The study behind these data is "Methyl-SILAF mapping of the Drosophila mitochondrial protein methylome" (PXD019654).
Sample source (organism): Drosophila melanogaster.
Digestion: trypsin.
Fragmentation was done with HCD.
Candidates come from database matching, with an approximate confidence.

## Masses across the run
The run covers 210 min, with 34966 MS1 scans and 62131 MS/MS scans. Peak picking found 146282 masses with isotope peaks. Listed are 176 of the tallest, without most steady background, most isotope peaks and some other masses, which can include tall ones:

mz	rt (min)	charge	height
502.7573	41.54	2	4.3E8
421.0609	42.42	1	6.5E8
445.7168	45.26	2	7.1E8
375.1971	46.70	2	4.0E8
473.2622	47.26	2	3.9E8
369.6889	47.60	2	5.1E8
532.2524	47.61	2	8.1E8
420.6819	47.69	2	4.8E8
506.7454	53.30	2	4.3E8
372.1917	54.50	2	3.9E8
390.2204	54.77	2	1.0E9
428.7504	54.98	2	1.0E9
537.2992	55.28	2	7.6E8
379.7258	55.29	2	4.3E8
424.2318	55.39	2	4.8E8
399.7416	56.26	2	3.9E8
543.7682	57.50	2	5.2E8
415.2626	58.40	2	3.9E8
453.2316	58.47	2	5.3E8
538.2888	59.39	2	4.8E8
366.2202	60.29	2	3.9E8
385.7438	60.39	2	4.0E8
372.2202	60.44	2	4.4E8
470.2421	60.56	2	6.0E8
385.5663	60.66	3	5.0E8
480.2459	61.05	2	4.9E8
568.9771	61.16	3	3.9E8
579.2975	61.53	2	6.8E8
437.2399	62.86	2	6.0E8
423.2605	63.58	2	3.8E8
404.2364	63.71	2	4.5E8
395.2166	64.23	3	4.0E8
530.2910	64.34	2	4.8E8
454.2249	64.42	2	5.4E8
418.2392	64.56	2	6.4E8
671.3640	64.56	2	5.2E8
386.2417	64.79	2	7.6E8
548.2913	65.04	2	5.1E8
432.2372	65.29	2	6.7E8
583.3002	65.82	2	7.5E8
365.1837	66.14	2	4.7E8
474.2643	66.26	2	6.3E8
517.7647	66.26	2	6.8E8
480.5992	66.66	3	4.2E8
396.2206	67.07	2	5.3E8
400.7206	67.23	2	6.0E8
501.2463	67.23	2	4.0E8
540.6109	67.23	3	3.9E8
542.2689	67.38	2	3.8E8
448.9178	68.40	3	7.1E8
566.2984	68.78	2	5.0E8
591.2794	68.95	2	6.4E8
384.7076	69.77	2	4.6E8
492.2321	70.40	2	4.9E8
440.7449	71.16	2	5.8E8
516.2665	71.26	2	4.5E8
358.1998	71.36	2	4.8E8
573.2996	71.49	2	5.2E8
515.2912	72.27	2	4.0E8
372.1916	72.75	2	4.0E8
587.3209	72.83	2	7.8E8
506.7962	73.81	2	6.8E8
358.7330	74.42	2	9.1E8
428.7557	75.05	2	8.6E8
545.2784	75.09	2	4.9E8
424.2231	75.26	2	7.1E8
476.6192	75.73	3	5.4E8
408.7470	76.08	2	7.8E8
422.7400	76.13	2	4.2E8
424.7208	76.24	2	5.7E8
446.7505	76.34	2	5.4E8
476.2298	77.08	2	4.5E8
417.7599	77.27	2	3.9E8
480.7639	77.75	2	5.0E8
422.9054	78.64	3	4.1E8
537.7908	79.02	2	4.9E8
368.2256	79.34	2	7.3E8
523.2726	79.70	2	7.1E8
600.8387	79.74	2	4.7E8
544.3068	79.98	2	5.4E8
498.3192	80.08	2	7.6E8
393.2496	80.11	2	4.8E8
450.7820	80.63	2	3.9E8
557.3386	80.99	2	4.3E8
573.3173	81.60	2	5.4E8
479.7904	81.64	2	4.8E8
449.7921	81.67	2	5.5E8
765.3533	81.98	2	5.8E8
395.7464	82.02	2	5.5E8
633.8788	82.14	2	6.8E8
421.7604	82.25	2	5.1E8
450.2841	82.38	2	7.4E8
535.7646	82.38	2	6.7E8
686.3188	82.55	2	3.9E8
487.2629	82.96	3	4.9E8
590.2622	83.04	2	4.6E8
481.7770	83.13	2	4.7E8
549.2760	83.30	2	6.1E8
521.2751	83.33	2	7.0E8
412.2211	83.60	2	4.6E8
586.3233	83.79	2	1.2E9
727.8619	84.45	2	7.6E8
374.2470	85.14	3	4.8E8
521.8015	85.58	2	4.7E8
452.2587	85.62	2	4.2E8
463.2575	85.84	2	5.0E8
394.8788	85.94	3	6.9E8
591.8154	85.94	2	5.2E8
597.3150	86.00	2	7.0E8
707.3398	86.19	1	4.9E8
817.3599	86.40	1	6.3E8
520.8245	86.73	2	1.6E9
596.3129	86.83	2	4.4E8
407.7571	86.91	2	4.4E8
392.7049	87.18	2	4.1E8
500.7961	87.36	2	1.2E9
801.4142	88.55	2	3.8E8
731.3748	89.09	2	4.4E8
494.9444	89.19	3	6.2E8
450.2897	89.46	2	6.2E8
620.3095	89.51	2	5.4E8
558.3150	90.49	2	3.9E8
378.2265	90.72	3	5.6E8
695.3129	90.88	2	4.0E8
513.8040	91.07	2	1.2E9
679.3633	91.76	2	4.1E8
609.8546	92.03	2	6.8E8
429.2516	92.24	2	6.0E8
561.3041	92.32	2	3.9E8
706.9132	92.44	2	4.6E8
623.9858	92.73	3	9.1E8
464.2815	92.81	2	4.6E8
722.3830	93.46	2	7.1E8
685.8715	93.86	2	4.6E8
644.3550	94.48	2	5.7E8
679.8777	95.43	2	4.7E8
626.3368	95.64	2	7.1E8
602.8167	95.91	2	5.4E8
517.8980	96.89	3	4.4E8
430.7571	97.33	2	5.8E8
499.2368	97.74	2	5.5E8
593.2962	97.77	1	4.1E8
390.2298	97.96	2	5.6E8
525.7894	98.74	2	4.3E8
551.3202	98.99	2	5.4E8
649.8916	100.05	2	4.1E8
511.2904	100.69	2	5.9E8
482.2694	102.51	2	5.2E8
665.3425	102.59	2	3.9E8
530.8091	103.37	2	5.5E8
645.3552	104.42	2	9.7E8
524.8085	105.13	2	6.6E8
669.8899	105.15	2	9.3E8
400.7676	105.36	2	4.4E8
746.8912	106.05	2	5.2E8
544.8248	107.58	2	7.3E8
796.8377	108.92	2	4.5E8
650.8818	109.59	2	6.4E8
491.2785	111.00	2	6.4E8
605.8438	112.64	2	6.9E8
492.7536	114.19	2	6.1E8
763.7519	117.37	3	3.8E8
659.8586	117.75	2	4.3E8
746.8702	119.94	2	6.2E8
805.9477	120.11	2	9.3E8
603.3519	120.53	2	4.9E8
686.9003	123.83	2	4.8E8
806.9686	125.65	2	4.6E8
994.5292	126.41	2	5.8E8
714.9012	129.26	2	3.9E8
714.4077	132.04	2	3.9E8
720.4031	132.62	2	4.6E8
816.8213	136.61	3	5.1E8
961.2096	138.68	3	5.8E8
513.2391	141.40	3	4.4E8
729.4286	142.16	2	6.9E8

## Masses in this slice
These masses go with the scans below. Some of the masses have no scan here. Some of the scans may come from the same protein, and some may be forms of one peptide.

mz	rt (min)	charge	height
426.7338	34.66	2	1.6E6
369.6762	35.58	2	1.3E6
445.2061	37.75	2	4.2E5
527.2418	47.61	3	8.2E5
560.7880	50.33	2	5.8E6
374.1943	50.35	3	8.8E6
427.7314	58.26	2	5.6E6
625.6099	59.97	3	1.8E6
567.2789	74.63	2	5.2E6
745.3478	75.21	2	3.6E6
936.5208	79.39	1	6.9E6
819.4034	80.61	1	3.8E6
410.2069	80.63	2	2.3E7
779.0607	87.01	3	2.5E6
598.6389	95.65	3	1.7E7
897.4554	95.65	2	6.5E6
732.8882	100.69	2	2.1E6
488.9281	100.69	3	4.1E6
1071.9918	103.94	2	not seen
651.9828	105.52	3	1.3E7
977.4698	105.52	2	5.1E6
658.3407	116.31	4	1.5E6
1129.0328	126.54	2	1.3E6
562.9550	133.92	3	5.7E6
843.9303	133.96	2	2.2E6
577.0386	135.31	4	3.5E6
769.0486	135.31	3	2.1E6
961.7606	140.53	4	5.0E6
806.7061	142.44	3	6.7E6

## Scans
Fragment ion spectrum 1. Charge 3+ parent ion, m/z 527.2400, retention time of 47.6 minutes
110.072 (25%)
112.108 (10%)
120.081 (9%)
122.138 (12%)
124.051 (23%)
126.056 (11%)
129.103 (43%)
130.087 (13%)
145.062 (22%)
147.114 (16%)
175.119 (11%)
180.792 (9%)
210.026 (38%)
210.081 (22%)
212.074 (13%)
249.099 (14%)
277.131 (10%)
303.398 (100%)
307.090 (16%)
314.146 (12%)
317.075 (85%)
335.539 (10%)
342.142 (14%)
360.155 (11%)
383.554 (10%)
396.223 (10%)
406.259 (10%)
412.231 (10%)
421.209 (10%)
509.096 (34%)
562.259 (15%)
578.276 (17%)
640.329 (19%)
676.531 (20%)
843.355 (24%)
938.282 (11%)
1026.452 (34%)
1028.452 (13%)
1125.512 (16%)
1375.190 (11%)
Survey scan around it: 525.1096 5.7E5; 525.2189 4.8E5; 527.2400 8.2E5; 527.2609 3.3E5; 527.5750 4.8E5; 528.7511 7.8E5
What each peak is: 147.11 y1 +K, 412.23 y3 +HQ, 640.33 y5 +PM, 1026.45 y8 +PEC[Carbamidomethyl], 562.26 y9 2+ +P, 145.06 b2 +SG, 360.16 b5 +SGA, 129.10 y1-H2O, 130.09 y1-NH3, 342.14 b5-H2O, 421.21 internal-PPPE, 110.07 immonium H
Suggested sequence: SGSGAPPPEC[Carbamidomethyl]PMHQK (prob. 99%)

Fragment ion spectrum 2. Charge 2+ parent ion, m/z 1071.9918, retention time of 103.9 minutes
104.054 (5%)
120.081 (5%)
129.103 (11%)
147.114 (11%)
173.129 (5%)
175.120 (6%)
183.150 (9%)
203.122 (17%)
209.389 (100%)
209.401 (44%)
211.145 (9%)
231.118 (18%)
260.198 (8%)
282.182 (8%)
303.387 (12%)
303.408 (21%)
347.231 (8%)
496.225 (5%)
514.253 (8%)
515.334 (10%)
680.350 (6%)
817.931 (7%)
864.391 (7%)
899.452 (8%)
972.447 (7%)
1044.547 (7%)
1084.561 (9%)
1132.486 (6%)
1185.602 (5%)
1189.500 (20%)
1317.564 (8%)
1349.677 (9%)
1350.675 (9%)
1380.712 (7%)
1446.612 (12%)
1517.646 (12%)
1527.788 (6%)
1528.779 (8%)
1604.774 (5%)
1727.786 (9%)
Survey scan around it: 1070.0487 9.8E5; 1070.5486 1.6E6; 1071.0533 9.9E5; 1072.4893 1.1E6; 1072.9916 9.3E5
What each peak is: 147.11 y1 +K, 260.20 y2 +I, 347.23 y3 +S, 972.45 y9, 1132.49 y10 +C[Carbamidomethyl], 1189.50 y11 +G, 1317.56 y12 +Q, 1446.61 y13 +E, 1517.65 y14 +A, 1727.79 y16 +PL, 864.39 y16 2+, 231.12 b2 +MV, 129.10 y1-H2O, 496.23 b5-NH3, 680.35 b7-NH3, 203.12 a2, 282.18 internal-PLA, 104.05 immonium M, 120.08 immonium F
Suggested sequence: MVANPLAEQGC[Carbamidomethyl]SC[Carbamidomethyl]GSSFSIK (prob. 99%)

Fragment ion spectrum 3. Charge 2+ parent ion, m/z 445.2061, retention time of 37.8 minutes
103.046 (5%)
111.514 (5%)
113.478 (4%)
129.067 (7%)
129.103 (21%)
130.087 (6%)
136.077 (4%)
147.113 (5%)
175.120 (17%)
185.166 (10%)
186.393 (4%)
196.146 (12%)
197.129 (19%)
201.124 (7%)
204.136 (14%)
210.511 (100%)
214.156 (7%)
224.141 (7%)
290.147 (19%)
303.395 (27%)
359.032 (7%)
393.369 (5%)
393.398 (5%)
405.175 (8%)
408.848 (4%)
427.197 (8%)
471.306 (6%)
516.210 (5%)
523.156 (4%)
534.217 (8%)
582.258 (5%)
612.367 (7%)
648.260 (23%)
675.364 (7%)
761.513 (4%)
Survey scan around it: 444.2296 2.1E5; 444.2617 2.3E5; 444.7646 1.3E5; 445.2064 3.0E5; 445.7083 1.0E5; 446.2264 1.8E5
What each peak is: 175.12 y1 +R, 290.15 y2 +D, 405.18 y3 +D, 534.22 y4 +E, 648.26 y5 +N, 516.21 y4-H2O, 224.14 b2-H2O, 582.26 b5-H2O, 214.16 a2
Suggested sequence: QLNEDDR (prob. 99%)

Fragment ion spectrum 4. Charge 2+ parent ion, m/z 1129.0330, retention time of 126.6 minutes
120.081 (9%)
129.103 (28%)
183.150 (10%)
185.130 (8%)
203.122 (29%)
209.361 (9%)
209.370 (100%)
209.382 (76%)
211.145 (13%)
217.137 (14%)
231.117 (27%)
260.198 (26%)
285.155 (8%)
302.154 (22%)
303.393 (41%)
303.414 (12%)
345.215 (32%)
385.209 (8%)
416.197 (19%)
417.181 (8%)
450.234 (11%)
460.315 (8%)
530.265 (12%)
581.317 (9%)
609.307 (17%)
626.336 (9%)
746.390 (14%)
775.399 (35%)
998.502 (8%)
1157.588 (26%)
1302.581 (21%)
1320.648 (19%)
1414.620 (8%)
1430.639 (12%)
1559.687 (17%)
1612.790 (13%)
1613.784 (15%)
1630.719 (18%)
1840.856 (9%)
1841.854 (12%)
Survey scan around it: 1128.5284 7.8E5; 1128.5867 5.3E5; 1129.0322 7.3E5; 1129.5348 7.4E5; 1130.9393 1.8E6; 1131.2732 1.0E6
What each peak is: 260.20 y2 +KL, 460.32 y4 +SI, 998.50 y9, 1302.58 y12 +GC[Carbamidomethyl]S, 1430.64 y13 +Q, 1559.69 y14 +E, 1630.72 y15 +A, 1840.86 y17 +PL, 231.12 b2 +MV, 302.15 b3 +A, 416.20 b4 +N, 626.34 b6 +PL, 609.31 b6-NH3, 203.12 a2, 285.16 internal-VAN, 120.08 immonium F, 1841.85 y17 M+1
Suggested sequence: MVANPLAEQGC[Carbamidomethyl]SC[Carbamidomethyl]GSSFSIKL picked at isotope +1 (prob. 99%)

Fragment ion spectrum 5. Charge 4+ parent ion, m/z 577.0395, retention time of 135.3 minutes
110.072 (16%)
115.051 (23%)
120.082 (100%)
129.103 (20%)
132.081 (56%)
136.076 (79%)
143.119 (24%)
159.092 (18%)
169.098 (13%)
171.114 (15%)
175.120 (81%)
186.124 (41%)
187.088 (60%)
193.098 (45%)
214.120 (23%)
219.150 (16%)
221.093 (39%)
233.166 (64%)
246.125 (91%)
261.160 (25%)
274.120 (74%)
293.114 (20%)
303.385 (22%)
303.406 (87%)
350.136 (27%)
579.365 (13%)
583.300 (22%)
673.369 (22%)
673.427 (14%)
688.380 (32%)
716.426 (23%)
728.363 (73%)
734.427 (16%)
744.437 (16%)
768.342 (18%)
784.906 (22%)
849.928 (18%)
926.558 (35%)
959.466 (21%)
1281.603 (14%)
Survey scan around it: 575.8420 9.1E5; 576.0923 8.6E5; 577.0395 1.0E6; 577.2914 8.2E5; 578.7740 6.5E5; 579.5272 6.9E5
What each peak is: 175.12 y1 +R, 688.38 y5, 728.36 y11 2+, 784.91 y12 2+ +L, 959.47 y15 2+ +GYE, 274.12 b2 +SW, 246.13 a2, 143.12 internal-LG-CO, 171.11 internal-LG, 193.10 internal-GY-CO, 221.09 internal-GY, 293.11 internal-YE, 350.14 internal-GYE, 768.34 internal-PFDRHD, 110.07 immonium H, 120.08 immonium F, 136.08 immonium Y, 159.09 immonium W
Suggested sequence: SWLGYELPFDRHDWIVDR picked at isotope +1 (prob. 90%)

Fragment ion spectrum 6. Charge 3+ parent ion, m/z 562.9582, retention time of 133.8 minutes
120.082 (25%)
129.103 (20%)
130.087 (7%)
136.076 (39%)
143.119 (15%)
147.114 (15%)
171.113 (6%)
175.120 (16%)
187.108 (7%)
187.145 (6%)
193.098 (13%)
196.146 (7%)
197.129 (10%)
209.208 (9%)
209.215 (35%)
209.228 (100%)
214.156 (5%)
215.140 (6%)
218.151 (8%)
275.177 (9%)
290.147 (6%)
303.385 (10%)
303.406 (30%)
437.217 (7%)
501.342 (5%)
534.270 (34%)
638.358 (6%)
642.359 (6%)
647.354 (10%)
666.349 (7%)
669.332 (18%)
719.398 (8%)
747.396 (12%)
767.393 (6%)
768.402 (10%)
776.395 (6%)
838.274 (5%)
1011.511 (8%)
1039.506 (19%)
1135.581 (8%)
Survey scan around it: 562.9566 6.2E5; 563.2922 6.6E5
What each peak is: 175.12 y1 +R, 290.15 y2 +D, 437.22 y3 +F, 534.27 y4 +P, 647.35 y5 +L, 776.40 y6 +E, 747.40 b6, 1039.51 b8 +YE, 719.40 a6, 1011.51 a8, 120.08 immonium F, 136.08 immonium Y
Suggested sequence: FRSWLGYELPFDR picked at isotope +1 (prob. 99%)

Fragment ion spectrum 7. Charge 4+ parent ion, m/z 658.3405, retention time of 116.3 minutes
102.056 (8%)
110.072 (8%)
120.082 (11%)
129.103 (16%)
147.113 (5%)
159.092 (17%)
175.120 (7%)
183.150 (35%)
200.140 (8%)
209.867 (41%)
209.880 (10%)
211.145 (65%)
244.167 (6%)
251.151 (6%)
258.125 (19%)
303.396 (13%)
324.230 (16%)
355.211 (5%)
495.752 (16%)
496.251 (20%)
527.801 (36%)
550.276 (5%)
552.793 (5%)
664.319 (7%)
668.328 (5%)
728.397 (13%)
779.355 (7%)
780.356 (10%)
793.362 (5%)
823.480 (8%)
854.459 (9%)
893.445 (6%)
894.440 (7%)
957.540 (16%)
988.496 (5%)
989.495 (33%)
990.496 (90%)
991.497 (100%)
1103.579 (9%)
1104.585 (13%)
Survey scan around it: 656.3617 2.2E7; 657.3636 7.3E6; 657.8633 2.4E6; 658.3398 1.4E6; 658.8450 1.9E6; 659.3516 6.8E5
What each peak is: 147.11 y1 +K, 355.21 y3 +HA, 854.46 y7, 251.15 b2 +IH, 550.28 b5 +NAN, 664.32 b6 +N, 793.36 b7 +E, 129.10 y1-H2O, 200.14 y2-H2O, 102.06 immonium E, 110.07 immonium H, 159.09 immonium W
Suggested sequence: IHNANNEQAWQEVLKWEALHAK picked at isotope +1 (prob. 85%)

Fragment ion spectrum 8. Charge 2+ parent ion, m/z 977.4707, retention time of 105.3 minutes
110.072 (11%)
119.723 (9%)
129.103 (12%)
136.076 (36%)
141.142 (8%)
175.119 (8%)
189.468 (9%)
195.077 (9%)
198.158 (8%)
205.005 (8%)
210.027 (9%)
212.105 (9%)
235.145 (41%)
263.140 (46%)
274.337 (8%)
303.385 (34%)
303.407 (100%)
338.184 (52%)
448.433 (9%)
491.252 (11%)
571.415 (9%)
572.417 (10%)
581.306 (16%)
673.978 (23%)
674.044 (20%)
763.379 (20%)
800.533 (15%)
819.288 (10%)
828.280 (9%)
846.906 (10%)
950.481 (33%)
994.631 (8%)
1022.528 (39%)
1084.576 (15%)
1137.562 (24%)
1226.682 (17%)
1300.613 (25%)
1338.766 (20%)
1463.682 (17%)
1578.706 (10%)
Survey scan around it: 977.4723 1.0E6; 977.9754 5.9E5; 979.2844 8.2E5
What each peak is: 175.12 y1 +R, 338.18 y2 +Y, 581.31 y4 +KD, 1022.53 y9, 1137.56 y10 +D, 1300.61 y11 +Y, 1463.68 y12 +Y, 1578.71 y13 +D, 263.14 b2 +YV, 491.25 b4 +ID, 235.15 a2, 136.08 immonium Y
Suggested sequence: YVIDYYDGGLVDKDYR (prob. 99%)

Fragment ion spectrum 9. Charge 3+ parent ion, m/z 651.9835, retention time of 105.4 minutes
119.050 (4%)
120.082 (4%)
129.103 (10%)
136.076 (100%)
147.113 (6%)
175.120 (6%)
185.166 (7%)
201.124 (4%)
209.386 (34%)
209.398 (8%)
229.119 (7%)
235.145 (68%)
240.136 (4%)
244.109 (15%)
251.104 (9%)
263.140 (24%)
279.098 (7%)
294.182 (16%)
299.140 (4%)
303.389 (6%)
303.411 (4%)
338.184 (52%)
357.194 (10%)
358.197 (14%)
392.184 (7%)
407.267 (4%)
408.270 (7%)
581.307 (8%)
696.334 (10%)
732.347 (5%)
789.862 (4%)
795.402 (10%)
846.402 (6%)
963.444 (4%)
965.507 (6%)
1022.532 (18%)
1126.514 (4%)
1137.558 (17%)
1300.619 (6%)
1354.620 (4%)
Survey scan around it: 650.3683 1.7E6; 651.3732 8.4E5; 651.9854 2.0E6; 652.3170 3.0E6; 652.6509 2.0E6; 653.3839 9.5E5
The same neutral mass as scan 8, in a different charge state and at about the same time. Shared peaks include that scan's b2, y1, y2, y4, y9, y10 and y11.
What each peak is: 175.12 y1 +R, 338.18 y2 +Y, 581.31 y4 +KD, 696.33 y5 +D, 795.40 y6 +V, 965.51 y8 +GL, 1022.53 y9 +G, 1137.56 y10 +D, 1300.62 y11 +Y, 732.35 y12 2+ +Y, 789.86 y13 2+ +D, 846.40 y14 2+ +I, 263.14 b2 +YV, 235.15 a2, 201.12 internal-ID-CO, 229.12 internal-ID, 251.10 internal-DY-CO, 279.10 internal-DY, 392.18 internal-IDY, 136.08 immonium Y
Suggested sequence: YVIDYYDGGLVDKDYR (prob. 99%)

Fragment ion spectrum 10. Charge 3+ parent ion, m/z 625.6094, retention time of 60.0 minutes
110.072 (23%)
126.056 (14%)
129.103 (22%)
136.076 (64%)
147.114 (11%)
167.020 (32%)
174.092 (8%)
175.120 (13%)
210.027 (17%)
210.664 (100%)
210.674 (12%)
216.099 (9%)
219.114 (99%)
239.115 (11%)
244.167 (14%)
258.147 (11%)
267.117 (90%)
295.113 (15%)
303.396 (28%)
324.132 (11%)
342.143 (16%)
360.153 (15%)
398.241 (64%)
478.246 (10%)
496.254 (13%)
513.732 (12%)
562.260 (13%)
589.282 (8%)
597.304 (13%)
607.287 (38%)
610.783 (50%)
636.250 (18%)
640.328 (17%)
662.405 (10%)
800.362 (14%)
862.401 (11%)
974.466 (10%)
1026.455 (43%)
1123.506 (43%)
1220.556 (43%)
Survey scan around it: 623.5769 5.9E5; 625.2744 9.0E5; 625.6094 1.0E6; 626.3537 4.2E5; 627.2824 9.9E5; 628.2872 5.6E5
What each peak is: 147.11 y1 +K, 640.33 y5, 800.36 y6 +C[Carbamidomethyl], 1026.46 y8 +PE, 513.73 y8 2+, 1123.51 y9 +P, 562.26 y9 2+, 1220.56 y10 +P, 610.78 y10 2+, 295.11 b2 +YM, 129.10 y1-H2O, 258.15 y2-NH3, 636.25 b7-H2O, 267.12 a2, 216.10 internal-SGA, 110.07 immonium H, 136.08 immonium Y
Suggested sequence: YMSGSGAPPPEC[Carbamidomethyl]PMHQK picked at isotope +1 (prob. 90%)

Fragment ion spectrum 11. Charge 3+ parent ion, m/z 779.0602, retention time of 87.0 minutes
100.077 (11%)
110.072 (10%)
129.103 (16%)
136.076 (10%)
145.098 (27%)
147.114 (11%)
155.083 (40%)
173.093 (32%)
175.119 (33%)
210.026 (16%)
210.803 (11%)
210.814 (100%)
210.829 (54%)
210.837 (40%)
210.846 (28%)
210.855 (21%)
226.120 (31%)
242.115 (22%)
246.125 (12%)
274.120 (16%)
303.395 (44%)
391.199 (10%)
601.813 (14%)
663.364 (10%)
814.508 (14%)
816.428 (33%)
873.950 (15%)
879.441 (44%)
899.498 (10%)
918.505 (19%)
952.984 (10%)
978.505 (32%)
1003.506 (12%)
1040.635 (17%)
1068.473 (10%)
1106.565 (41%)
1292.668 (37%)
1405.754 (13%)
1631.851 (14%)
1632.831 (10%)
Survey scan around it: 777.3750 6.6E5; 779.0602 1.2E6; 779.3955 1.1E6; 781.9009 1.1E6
What each peak is: 175.12 y1 +R, 663.36 y5, 879.44 y7 +SE, 978.51 y8 +V, 1106.57 y9 +Q, 1292.67 y11 +SV, 1405.75 y12 +L, 1631.85 y14 +PE, 816.43 y14 2+, 173.09 b2 +AT, 155.08 b2-H2O, 226.12 b3-H2O, 145.10 a2
Suggested sequence: ATASTSANPELSVQVSESC[Carbamidomethyl]LKR (prob. 90%)

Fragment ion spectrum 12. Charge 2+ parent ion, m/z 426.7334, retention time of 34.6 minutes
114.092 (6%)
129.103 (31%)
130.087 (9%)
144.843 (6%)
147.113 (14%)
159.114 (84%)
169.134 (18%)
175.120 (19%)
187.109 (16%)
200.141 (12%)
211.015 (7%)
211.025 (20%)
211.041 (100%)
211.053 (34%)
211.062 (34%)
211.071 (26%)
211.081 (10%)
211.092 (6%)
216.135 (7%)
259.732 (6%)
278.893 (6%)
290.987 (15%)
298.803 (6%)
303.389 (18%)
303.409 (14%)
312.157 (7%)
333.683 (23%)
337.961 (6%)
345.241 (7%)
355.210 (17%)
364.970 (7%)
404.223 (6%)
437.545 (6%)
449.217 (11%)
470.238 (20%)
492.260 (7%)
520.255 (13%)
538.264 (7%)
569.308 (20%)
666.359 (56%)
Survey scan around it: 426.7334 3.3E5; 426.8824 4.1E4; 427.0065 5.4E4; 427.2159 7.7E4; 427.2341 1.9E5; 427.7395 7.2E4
What each peak is: 147.11 y1 +K, 355.21 y3 +HA, 470.24 y4 +D, 569.31 y5 +V, 666.36 y6 +P, 333.68 y6 2+, 187.11 b2 +SV, 129.10 y1-H2O, 130.09 y1-NH3, 200.14 y2-H2O, 159.11 a2, 312.16 internal-PVD, 449.22 internal-PVDH, 520.26 internal-PVDHA
Suggested sequence: SVPVDHAK (prob. 99%)

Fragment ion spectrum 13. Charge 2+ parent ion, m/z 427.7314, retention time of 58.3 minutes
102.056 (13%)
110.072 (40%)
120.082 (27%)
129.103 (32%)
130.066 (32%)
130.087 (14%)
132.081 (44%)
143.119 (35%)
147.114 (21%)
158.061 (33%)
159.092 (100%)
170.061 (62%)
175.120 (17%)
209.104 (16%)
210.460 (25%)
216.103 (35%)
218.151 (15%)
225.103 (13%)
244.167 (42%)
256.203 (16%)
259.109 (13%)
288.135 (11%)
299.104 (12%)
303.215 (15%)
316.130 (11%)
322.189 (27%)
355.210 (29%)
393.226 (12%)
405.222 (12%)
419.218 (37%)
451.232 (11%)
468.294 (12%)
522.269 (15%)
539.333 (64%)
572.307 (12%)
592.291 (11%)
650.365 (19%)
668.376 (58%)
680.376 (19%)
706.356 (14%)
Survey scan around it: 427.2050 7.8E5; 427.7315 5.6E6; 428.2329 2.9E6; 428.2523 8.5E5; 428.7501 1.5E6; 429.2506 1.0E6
What each peak is: 147.11 y1 +K, 218.15 y2 +A, 355.21 y3 +H, 468.29 y4 +L, 539.33 y5 +A, 668.38 y6 +E, 316.13 b2 +WE, 129.10 y1-H2O, 130.09 y1-NH3, 650.37 y6-H2O, 288.14 a2, 419.22 precursor-NH3 2+, 209.10 internal-HA, 322.19 internal-ALH, 393.23 internal-ALHA, 451.23 internal-EALH, 102.06 immonium E, 110.07 immonium H, 159.09 immonium W
Suggested sequence: WEALHAK (prob. 99%)

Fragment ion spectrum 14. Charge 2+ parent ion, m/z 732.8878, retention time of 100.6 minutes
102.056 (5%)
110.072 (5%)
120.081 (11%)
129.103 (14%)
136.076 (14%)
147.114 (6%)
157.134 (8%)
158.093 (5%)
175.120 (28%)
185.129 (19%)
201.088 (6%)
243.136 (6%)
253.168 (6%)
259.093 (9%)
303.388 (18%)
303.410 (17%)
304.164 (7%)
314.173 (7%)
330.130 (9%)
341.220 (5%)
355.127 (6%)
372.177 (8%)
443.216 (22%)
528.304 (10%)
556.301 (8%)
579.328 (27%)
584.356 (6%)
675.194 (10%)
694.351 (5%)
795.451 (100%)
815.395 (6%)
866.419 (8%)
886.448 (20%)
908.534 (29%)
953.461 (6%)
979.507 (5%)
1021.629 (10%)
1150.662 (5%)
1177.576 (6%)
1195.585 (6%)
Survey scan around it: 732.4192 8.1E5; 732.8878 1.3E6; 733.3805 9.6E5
What each peak is: 175.12 y1 +R, 579.33 y5, 694.35 y6 +D, 953.46 y8 +C[Carbamidomethyl]V, 1195.59 y10 +EI, 886.45 b7, 1177.58 b10 +GSF, 158.09 y1-NH3, 253.17 b2-NH3, 102.06 immonium E, 120.08 immonium F
Suggested sequence: LREIC[Carbamidomethyl]VDGSFLR (prob. 99%)

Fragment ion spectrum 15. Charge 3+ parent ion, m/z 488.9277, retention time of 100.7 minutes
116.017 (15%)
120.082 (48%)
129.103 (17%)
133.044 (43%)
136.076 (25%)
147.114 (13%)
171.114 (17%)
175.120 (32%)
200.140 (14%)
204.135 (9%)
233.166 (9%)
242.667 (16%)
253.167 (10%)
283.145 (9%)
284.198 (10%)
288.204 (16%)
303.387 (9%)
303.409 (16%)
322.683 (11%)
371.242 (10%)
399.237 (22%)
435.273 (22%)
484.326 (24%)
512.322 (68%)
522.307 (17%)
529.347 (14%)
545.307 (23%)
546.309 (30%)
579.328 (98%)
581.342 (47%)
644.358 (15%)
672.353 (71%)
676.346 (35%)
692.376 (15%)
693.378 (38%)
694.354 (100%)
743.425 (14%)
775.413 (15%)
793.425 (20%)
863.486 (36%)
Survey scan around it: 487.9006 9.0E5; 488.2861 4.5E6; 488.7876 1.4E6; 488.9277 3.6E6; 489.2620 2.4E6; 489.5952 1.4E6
The same neutral mass as scan 14, at another charge and at about the same time. Shared peaks include scan 14's y1, y5 and y6.
What each peak is: 175.12 y1 +R, 288.20 y2 +L, 435.27 y3 +F, 522.31 y4 +S, 579.33 y5 +G, 694.35 y6 +D, 793.43 y7 +V, 676.35 y11 2+, 399.24 b3 +LRE, 512.32 b4 +I, 672.35 b5 +C[Carbamidomethyl], 775.41 y7-H2O, 253.17 b2-NH3, 371.24 a3, 484.33 a4, 644.36 a5, 120.08 immonium F, 133.04 immonium C(cam)
Suggested sequence: LREIC[Carbamidomethyl]VDGSFLR (prob. 99%)

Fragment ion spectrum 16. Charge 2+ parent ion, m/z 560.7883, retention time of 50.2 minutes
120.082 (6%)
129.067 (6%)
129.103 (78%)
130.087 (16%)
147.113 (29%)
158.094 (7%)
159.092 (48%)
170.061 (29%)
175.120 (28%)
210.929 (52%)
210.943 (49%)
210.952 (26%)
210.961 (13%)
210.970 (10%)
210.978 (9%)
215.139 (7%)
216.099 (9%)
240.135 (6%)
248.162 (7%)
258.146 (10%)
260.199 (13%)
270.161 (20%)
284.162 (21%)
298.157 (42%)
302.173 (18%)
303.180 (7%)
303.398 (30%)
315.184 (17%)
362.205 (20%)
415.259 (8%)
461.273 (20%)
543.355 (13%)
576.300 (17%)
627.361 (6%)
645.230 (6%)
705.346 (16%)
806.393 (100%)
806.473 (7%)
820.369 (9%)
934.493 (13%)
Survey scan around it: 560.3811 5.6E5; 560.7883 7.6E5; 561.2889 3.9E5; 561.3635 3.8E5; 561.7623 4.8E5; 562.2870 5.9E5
What each peak is: 147.11 y1 +K, 362.21 y3 +SQ, 461.27 y4 +V, 576.30 y5 +D, 705.35 y6 +E, 806.39 y7 +T, 934.49 y8 +K, 315.18 b2 +WK, 129.10 y1-H2O, 130.09 y1-NH3, 258.15 y2-NH3, 298.16 b2-NH3, 216.10 internal-SQ, 159.09 immonium W
Suggested sequence: WKTEDVSQK (prob. 99%)

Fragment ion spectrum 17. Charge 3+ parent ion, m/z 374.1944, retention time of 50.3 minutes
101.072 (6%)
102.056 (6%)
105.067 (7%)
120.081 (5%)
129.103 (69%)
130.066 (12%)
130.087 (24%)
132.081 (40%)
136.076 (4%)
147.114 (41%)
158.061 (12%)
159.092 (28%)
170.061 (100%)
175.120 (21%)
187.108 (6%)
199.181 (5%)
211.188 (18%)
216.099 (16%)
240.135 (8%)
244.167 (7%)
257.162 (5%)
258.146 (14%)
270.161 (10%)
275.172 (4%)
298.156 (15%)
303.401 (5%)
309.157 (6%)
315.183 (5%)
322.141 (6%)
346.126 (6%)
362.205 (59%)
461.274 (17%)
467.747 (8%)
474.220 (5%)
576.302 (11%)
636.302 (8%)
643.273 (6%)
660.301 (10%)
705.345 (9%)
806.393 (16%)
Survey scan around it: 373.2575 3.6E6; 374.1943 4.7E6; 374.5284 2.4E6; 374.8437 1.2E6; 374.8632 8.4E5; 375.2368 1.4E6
The same neutral mass as scan 16, in a different charge state and at about the same time. Shared peaks include scan 16's b2, y1, y3, y4, y5, y6 and y7.
What each peak is: 147.11 y1 +K, 275.17 y2 +Q, 362.21 y3 +S, 461.27 y4 +V, 576.30 y5 +D, 705.35 y6 +E, 806.39 y7 +T, 467.75 y8 2+ +K, 315.18 b2 +WK, 660.30 b5 +TED, 129.10 y1-H2O, 130.09 y1-NH3, 257.16 y2-H2O, 258.15 y2-NH3, 298.16 b2-NH3, 643.27 b5-NH3, 322.14 b5-NH3 2+, 187.11 internal-VS, 216.10 internal-SQ, 346.13 internal-TED, 474.22 internal-KTED, 101.07 immonium Q, 102.06 immonium E, 159.09 immonium W
Suggested sequence: WKTEDVSQK (prob. 99%)

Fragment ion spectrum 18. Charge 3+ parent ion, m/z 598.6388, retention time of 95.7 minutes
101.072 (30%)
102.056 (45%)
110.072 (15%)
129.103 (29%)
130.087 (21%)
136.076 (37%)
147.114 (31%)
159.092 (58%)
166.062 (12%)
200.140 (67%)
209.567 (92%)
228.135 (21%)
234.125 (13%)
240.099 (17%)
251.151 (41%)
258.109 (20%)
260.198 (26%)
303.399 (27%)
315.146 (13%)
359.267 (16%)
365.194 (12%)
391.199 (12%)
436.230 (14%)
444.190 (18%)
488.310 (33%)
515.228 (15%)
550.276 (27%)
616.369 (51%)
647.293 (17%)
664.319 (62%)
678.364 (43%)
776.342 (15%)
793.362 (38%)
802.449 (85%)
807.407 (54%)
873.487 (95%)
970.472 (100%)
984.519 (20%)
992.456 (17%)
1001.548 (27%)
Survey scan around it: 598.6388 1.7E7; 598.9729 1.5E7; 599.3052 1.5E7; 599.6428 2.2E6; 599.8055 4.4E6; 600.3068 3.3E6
What each peak is: 147.11 y1 +K, 260.20 y2 +L, 359.27 y3 +V, 488.31 y4 +E, 616.37 y5 +Q, 802.45 y6 +W, 873.49 y7 +A, 1001.55 y8 +Q, 251.15 b2 +IH, 365.19 b3 +N, 436.23 b4 +A, 550.28 b5 +N, 664.32 b6 +N, 793.36 b7 +E, 992.46 b9 +QA, 129.10 y1-H2O, 130.09 y1-NH3, 984.52 y8-NH3, 647.29 b6-NH3, 776.34 b7-NH3, 240.10 internal-EQ-H2O, 258.11 internal-EQ, 315.15 internal-WQ, 444.19 internal-WQE, 515.23 internal-EQAW, 101.07 immonium Q, 102.06 immonium E, 110.07 immonium H, 159.09 immonium W
Suggested sequence: IHNANNEQAWQEVLK (prob. 99%)

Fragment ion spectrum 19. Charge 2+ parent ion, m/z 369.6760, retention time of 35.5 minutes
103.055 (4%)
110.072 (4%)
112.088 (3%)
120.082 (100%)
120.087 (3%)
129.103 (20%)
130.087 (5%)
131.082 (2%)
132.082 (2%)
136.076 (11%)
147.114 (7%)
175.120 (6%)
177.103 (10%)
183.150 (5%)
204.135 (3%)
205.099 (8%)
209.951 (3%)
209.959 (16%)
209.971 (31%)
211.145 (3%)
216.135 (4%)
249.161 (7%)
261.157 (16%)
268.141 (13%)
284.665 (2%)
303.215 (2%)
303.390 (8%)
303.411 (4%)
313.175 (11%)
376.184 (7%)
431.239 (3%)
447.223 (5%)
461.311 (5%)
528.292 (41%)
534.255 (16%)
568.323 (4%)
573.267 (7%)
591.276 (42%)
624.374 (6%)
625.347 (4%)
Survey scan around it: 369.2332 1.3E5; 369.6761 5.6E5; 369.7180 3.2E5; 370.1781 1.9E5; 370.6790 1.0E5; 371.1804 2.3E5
What each peak is: 147.11 y1 +K, 204.14 y2 +G, 261.16 y3 +G, 376.18 y4 +D, 447.22 y5 +A, 534.26 y6 +S, 591.28 y7 +G, 205.10 b2 +FG, 129.10 y1-H2O, 130.09 y1-NH3, 573.27 y7-H2O, 177.10 a2, 120.08 immonium F
Suggested sequence: FGSADGGK (prob. 99%)

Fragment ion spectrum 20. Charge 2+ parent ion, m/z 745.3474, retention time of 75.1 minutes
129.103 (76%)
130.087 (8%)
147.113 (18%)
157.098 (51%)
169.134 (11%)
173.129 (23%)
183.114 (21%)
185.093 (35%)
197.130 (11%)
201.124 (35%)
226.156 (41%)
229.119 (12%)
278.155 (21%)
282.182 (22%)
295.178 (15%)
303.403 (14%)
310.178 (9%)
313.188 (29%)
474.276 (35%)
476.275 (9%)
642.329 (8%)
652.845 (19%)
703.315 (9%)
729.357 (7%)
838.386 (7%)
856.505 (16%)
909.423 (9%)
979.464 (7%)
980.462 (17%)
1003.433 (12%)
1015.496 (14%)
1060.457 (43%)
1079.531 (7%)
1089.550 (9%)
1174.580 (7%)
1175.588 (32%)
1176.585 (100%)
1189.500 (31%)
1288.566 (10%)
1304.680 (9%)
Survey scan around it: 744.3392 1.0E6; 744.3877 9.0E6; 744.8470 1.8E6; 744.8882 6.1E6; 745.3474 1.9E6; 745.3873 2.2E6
What each peak is: 147.11 y1 +K, 310.18 y2 +Y, 642.33 y5 +GFQ, 729.36 y6 +S, 1003.43 y9 +GGC[Carbamidomethyl], 1060.46 y10 +G, 1189.50 y11 +E, 1288.57 y12 +V, 201.12 b2 +VT, 129.10 y1-H2O, 130.09 y1-NH3, 183.11 b2-H2O, 282.18 b3-H2O, 173.13 a2
Suggested sequence: VTVEGGGC[Carbamidomethyl]SGFQYK picked at isotope +1 (prob. 99%)

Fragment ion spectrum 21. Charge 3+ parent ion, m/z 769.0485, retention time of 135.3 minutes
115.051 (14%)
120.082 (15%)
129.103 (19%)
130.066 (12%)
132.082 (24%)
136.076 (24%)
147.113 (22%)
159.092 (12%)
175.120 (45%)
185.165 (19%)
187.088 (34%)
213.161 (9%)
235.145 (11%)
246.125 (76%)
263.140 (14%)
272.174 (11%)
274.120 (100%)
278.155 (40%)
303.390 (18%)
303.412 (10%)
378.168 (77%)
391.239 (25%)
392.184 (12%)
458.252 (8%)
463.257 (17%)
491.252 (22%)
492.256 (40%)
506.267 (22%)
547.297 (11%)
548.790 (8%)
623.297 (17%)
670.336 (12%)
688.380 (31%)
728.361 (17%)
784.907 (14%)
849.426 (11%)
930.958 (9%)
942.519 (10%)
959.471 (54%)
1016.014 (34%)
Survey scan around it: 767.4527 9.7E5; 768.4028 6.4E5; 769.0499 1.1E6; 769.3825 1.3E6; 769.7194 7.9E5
What each peak is: 175.12 y1 +R, 688.38 y5, 548.79 y8 2+ +RHD, 728.36 y11 2+ +PFD, 784.91 y12 2+ +L, 930.96 y14 2+ +YE, 959.47 y15 2+ +G, 1016.01 y16 2+ +L, 274.12 b2 +SW, 849.43 b7, 246.13 a2, 185.17 internal-IV-CO, 213.16 internal-IV, 120.08 immonium F, 136.08 immonium Y, 159.09 immonium W
Suggested sequence: SWLGYELPFDRHDWIVDR picked at isotope +1 (prob. 90%)

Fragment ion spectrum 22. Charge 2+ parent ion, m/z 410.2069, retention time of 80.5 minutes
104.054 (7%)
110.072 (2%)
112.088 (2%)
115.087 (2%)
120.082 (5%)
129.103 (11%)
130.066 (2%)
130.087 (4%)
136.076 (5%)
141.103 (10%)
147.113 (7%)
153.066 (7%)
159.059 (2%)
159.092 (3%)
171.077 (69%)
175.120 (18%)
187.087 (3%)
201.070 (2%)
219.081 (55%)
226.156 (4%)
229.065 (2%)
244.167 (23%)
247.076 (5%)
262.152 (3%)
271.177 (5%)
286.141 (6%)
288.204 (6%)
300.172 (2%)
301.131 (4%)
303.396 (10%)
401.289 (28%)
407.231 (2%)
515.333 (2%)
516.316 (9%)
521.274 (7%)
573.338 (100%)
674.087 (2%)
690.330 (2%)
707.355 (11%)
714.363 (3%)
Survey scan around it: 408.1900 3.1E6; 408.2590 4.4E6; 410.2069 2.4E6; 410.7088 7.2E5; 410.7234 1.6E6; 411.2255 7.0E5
What each peak is: 175.12 y1 +R, 288.20 y2 +I, 401.29 y3 +I, 516.32 y4 +D, 573.34 y5 +G, 247.08 b2 +DM, 271.18 y2-NH3, 229.07 b2-H2O, 219.08 a2, 286.14 internal-GDI, 104.05 immonium M, 112.09 immonium R-NH3
Suggested sequence: DMGDIIR (prob. 98%)

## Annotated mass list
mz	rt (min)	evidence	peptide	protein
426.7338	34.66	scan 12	SVPVDHAK	Cchl
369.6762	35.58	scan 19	FGSADGGK	Cchl
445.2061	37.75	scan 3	QLNEDDR	Iron-sulfur cluster assembly 2 homolog, mitochondrial (Q9VC65)
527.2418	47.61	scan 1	SGSGAPPPEC[Carbamidomethyl]PMHQK	Cchl
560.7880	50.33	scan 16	WKTEDVSQK	Cchl
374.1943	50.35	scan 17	WKTEDVSQK	Cchl
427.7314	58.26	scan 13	WEALHAK	Cchl
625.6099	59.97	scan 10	YMSGSGAPPPEC[Carbamidomethyl]PMHQK picked at isotope +1	Cchl
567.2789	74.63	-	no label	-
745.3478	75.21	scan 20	VTVEGGGC[Carbamidomethyl]SGFQYK picked at isotope +1	Iron-sulfur cluster assembly 2 homolog, mitochondrial (Q9VC65)
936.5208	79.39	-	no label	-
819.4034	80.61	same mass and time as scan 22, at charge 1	DMGDIIR	Cchl
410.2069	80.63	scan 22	DMGDIIR	Cchl
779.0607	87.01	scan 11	ATASTSANPELSVQVSESC[Carbamidomethyl]LKR	Iron-sulfur cluster assembly 2 homolog, mitochondrial (Q9VC65)
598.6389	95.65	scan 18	IHNANNEQAWQEVLK	Cchl
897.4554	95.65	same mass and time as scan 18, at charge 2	IHNANNEQAWQEVLK	Cchl
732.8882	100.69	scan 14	LREIC[Carbamidomethyl]VDGSFLR	Iron-sulfur cluster assembly 2 homolog, mitochondrial (Q9VC65)
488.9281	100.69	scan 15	LREIC[Carbamidomethyl]VDGSFLR	Iron-sulfur cluster assembly 2 homolog, mitochondrial (Q9VC65)
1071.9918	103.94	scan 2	MVANPLAEQGC[Carbamidomethyl]SC[Carbamidomethyl]GSSFSIK	Iron-sulfur cluster assembly 2 homolog, mitochondrial (Q9VC65)
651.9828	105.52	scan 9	YVIDYYDGGLVDKDYR	Cchl
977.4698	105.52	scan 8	YVIDYYDGGLVDKDYR	Cchl
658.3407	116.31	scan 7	IHNANNEQAWQEVLKWEALHAK picked at isotope +1	Cchl
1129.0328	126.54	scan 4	MVANPLAEQGC[Carbamidomethyl]SC[Carbamidomethyl]GSSFSIKL picked at isotope +1	Iron-sulfur cluster assembly 2 homolog, mitochondrial (Q9VC65)
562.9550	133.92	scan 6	FRSWLGYELPFDR picked at isotope +1	Cchl
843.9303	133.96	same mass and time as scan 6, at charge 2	FRSWLGYELPFDR picked at isotope +1	Cchl
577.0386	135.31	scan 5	SWLGYELPFDRHDWIVDR picked at isotope +1	Cchl
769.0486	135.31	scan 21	SWLGYELPFDRHDWIVDR picked at isotope +1	Cchl
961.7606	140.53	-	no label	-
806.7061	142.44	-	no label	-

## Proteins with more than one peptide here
- Scans 1, 5, 6, 7, 8, 9, 10, 12, 13, 16, 17, 18, 19, 21 and 22: 12 peptides of Holocytochrome c-type synthase (Cchl, Q9VD55). These scans cover residues 16-40, 132-169, 192-211, 218-233 and 268-275 of its 281 residues.
- Scans 2, 3, 4, 11, 14, 15 and 20: 6 peptides of Iron-sulfur cluster assembly 2 homolog, mitochondrial (Dmel\CG13623, Q9VC65). These scans cover residues 23-70, 76-82 and 119-139 of its 139 residues.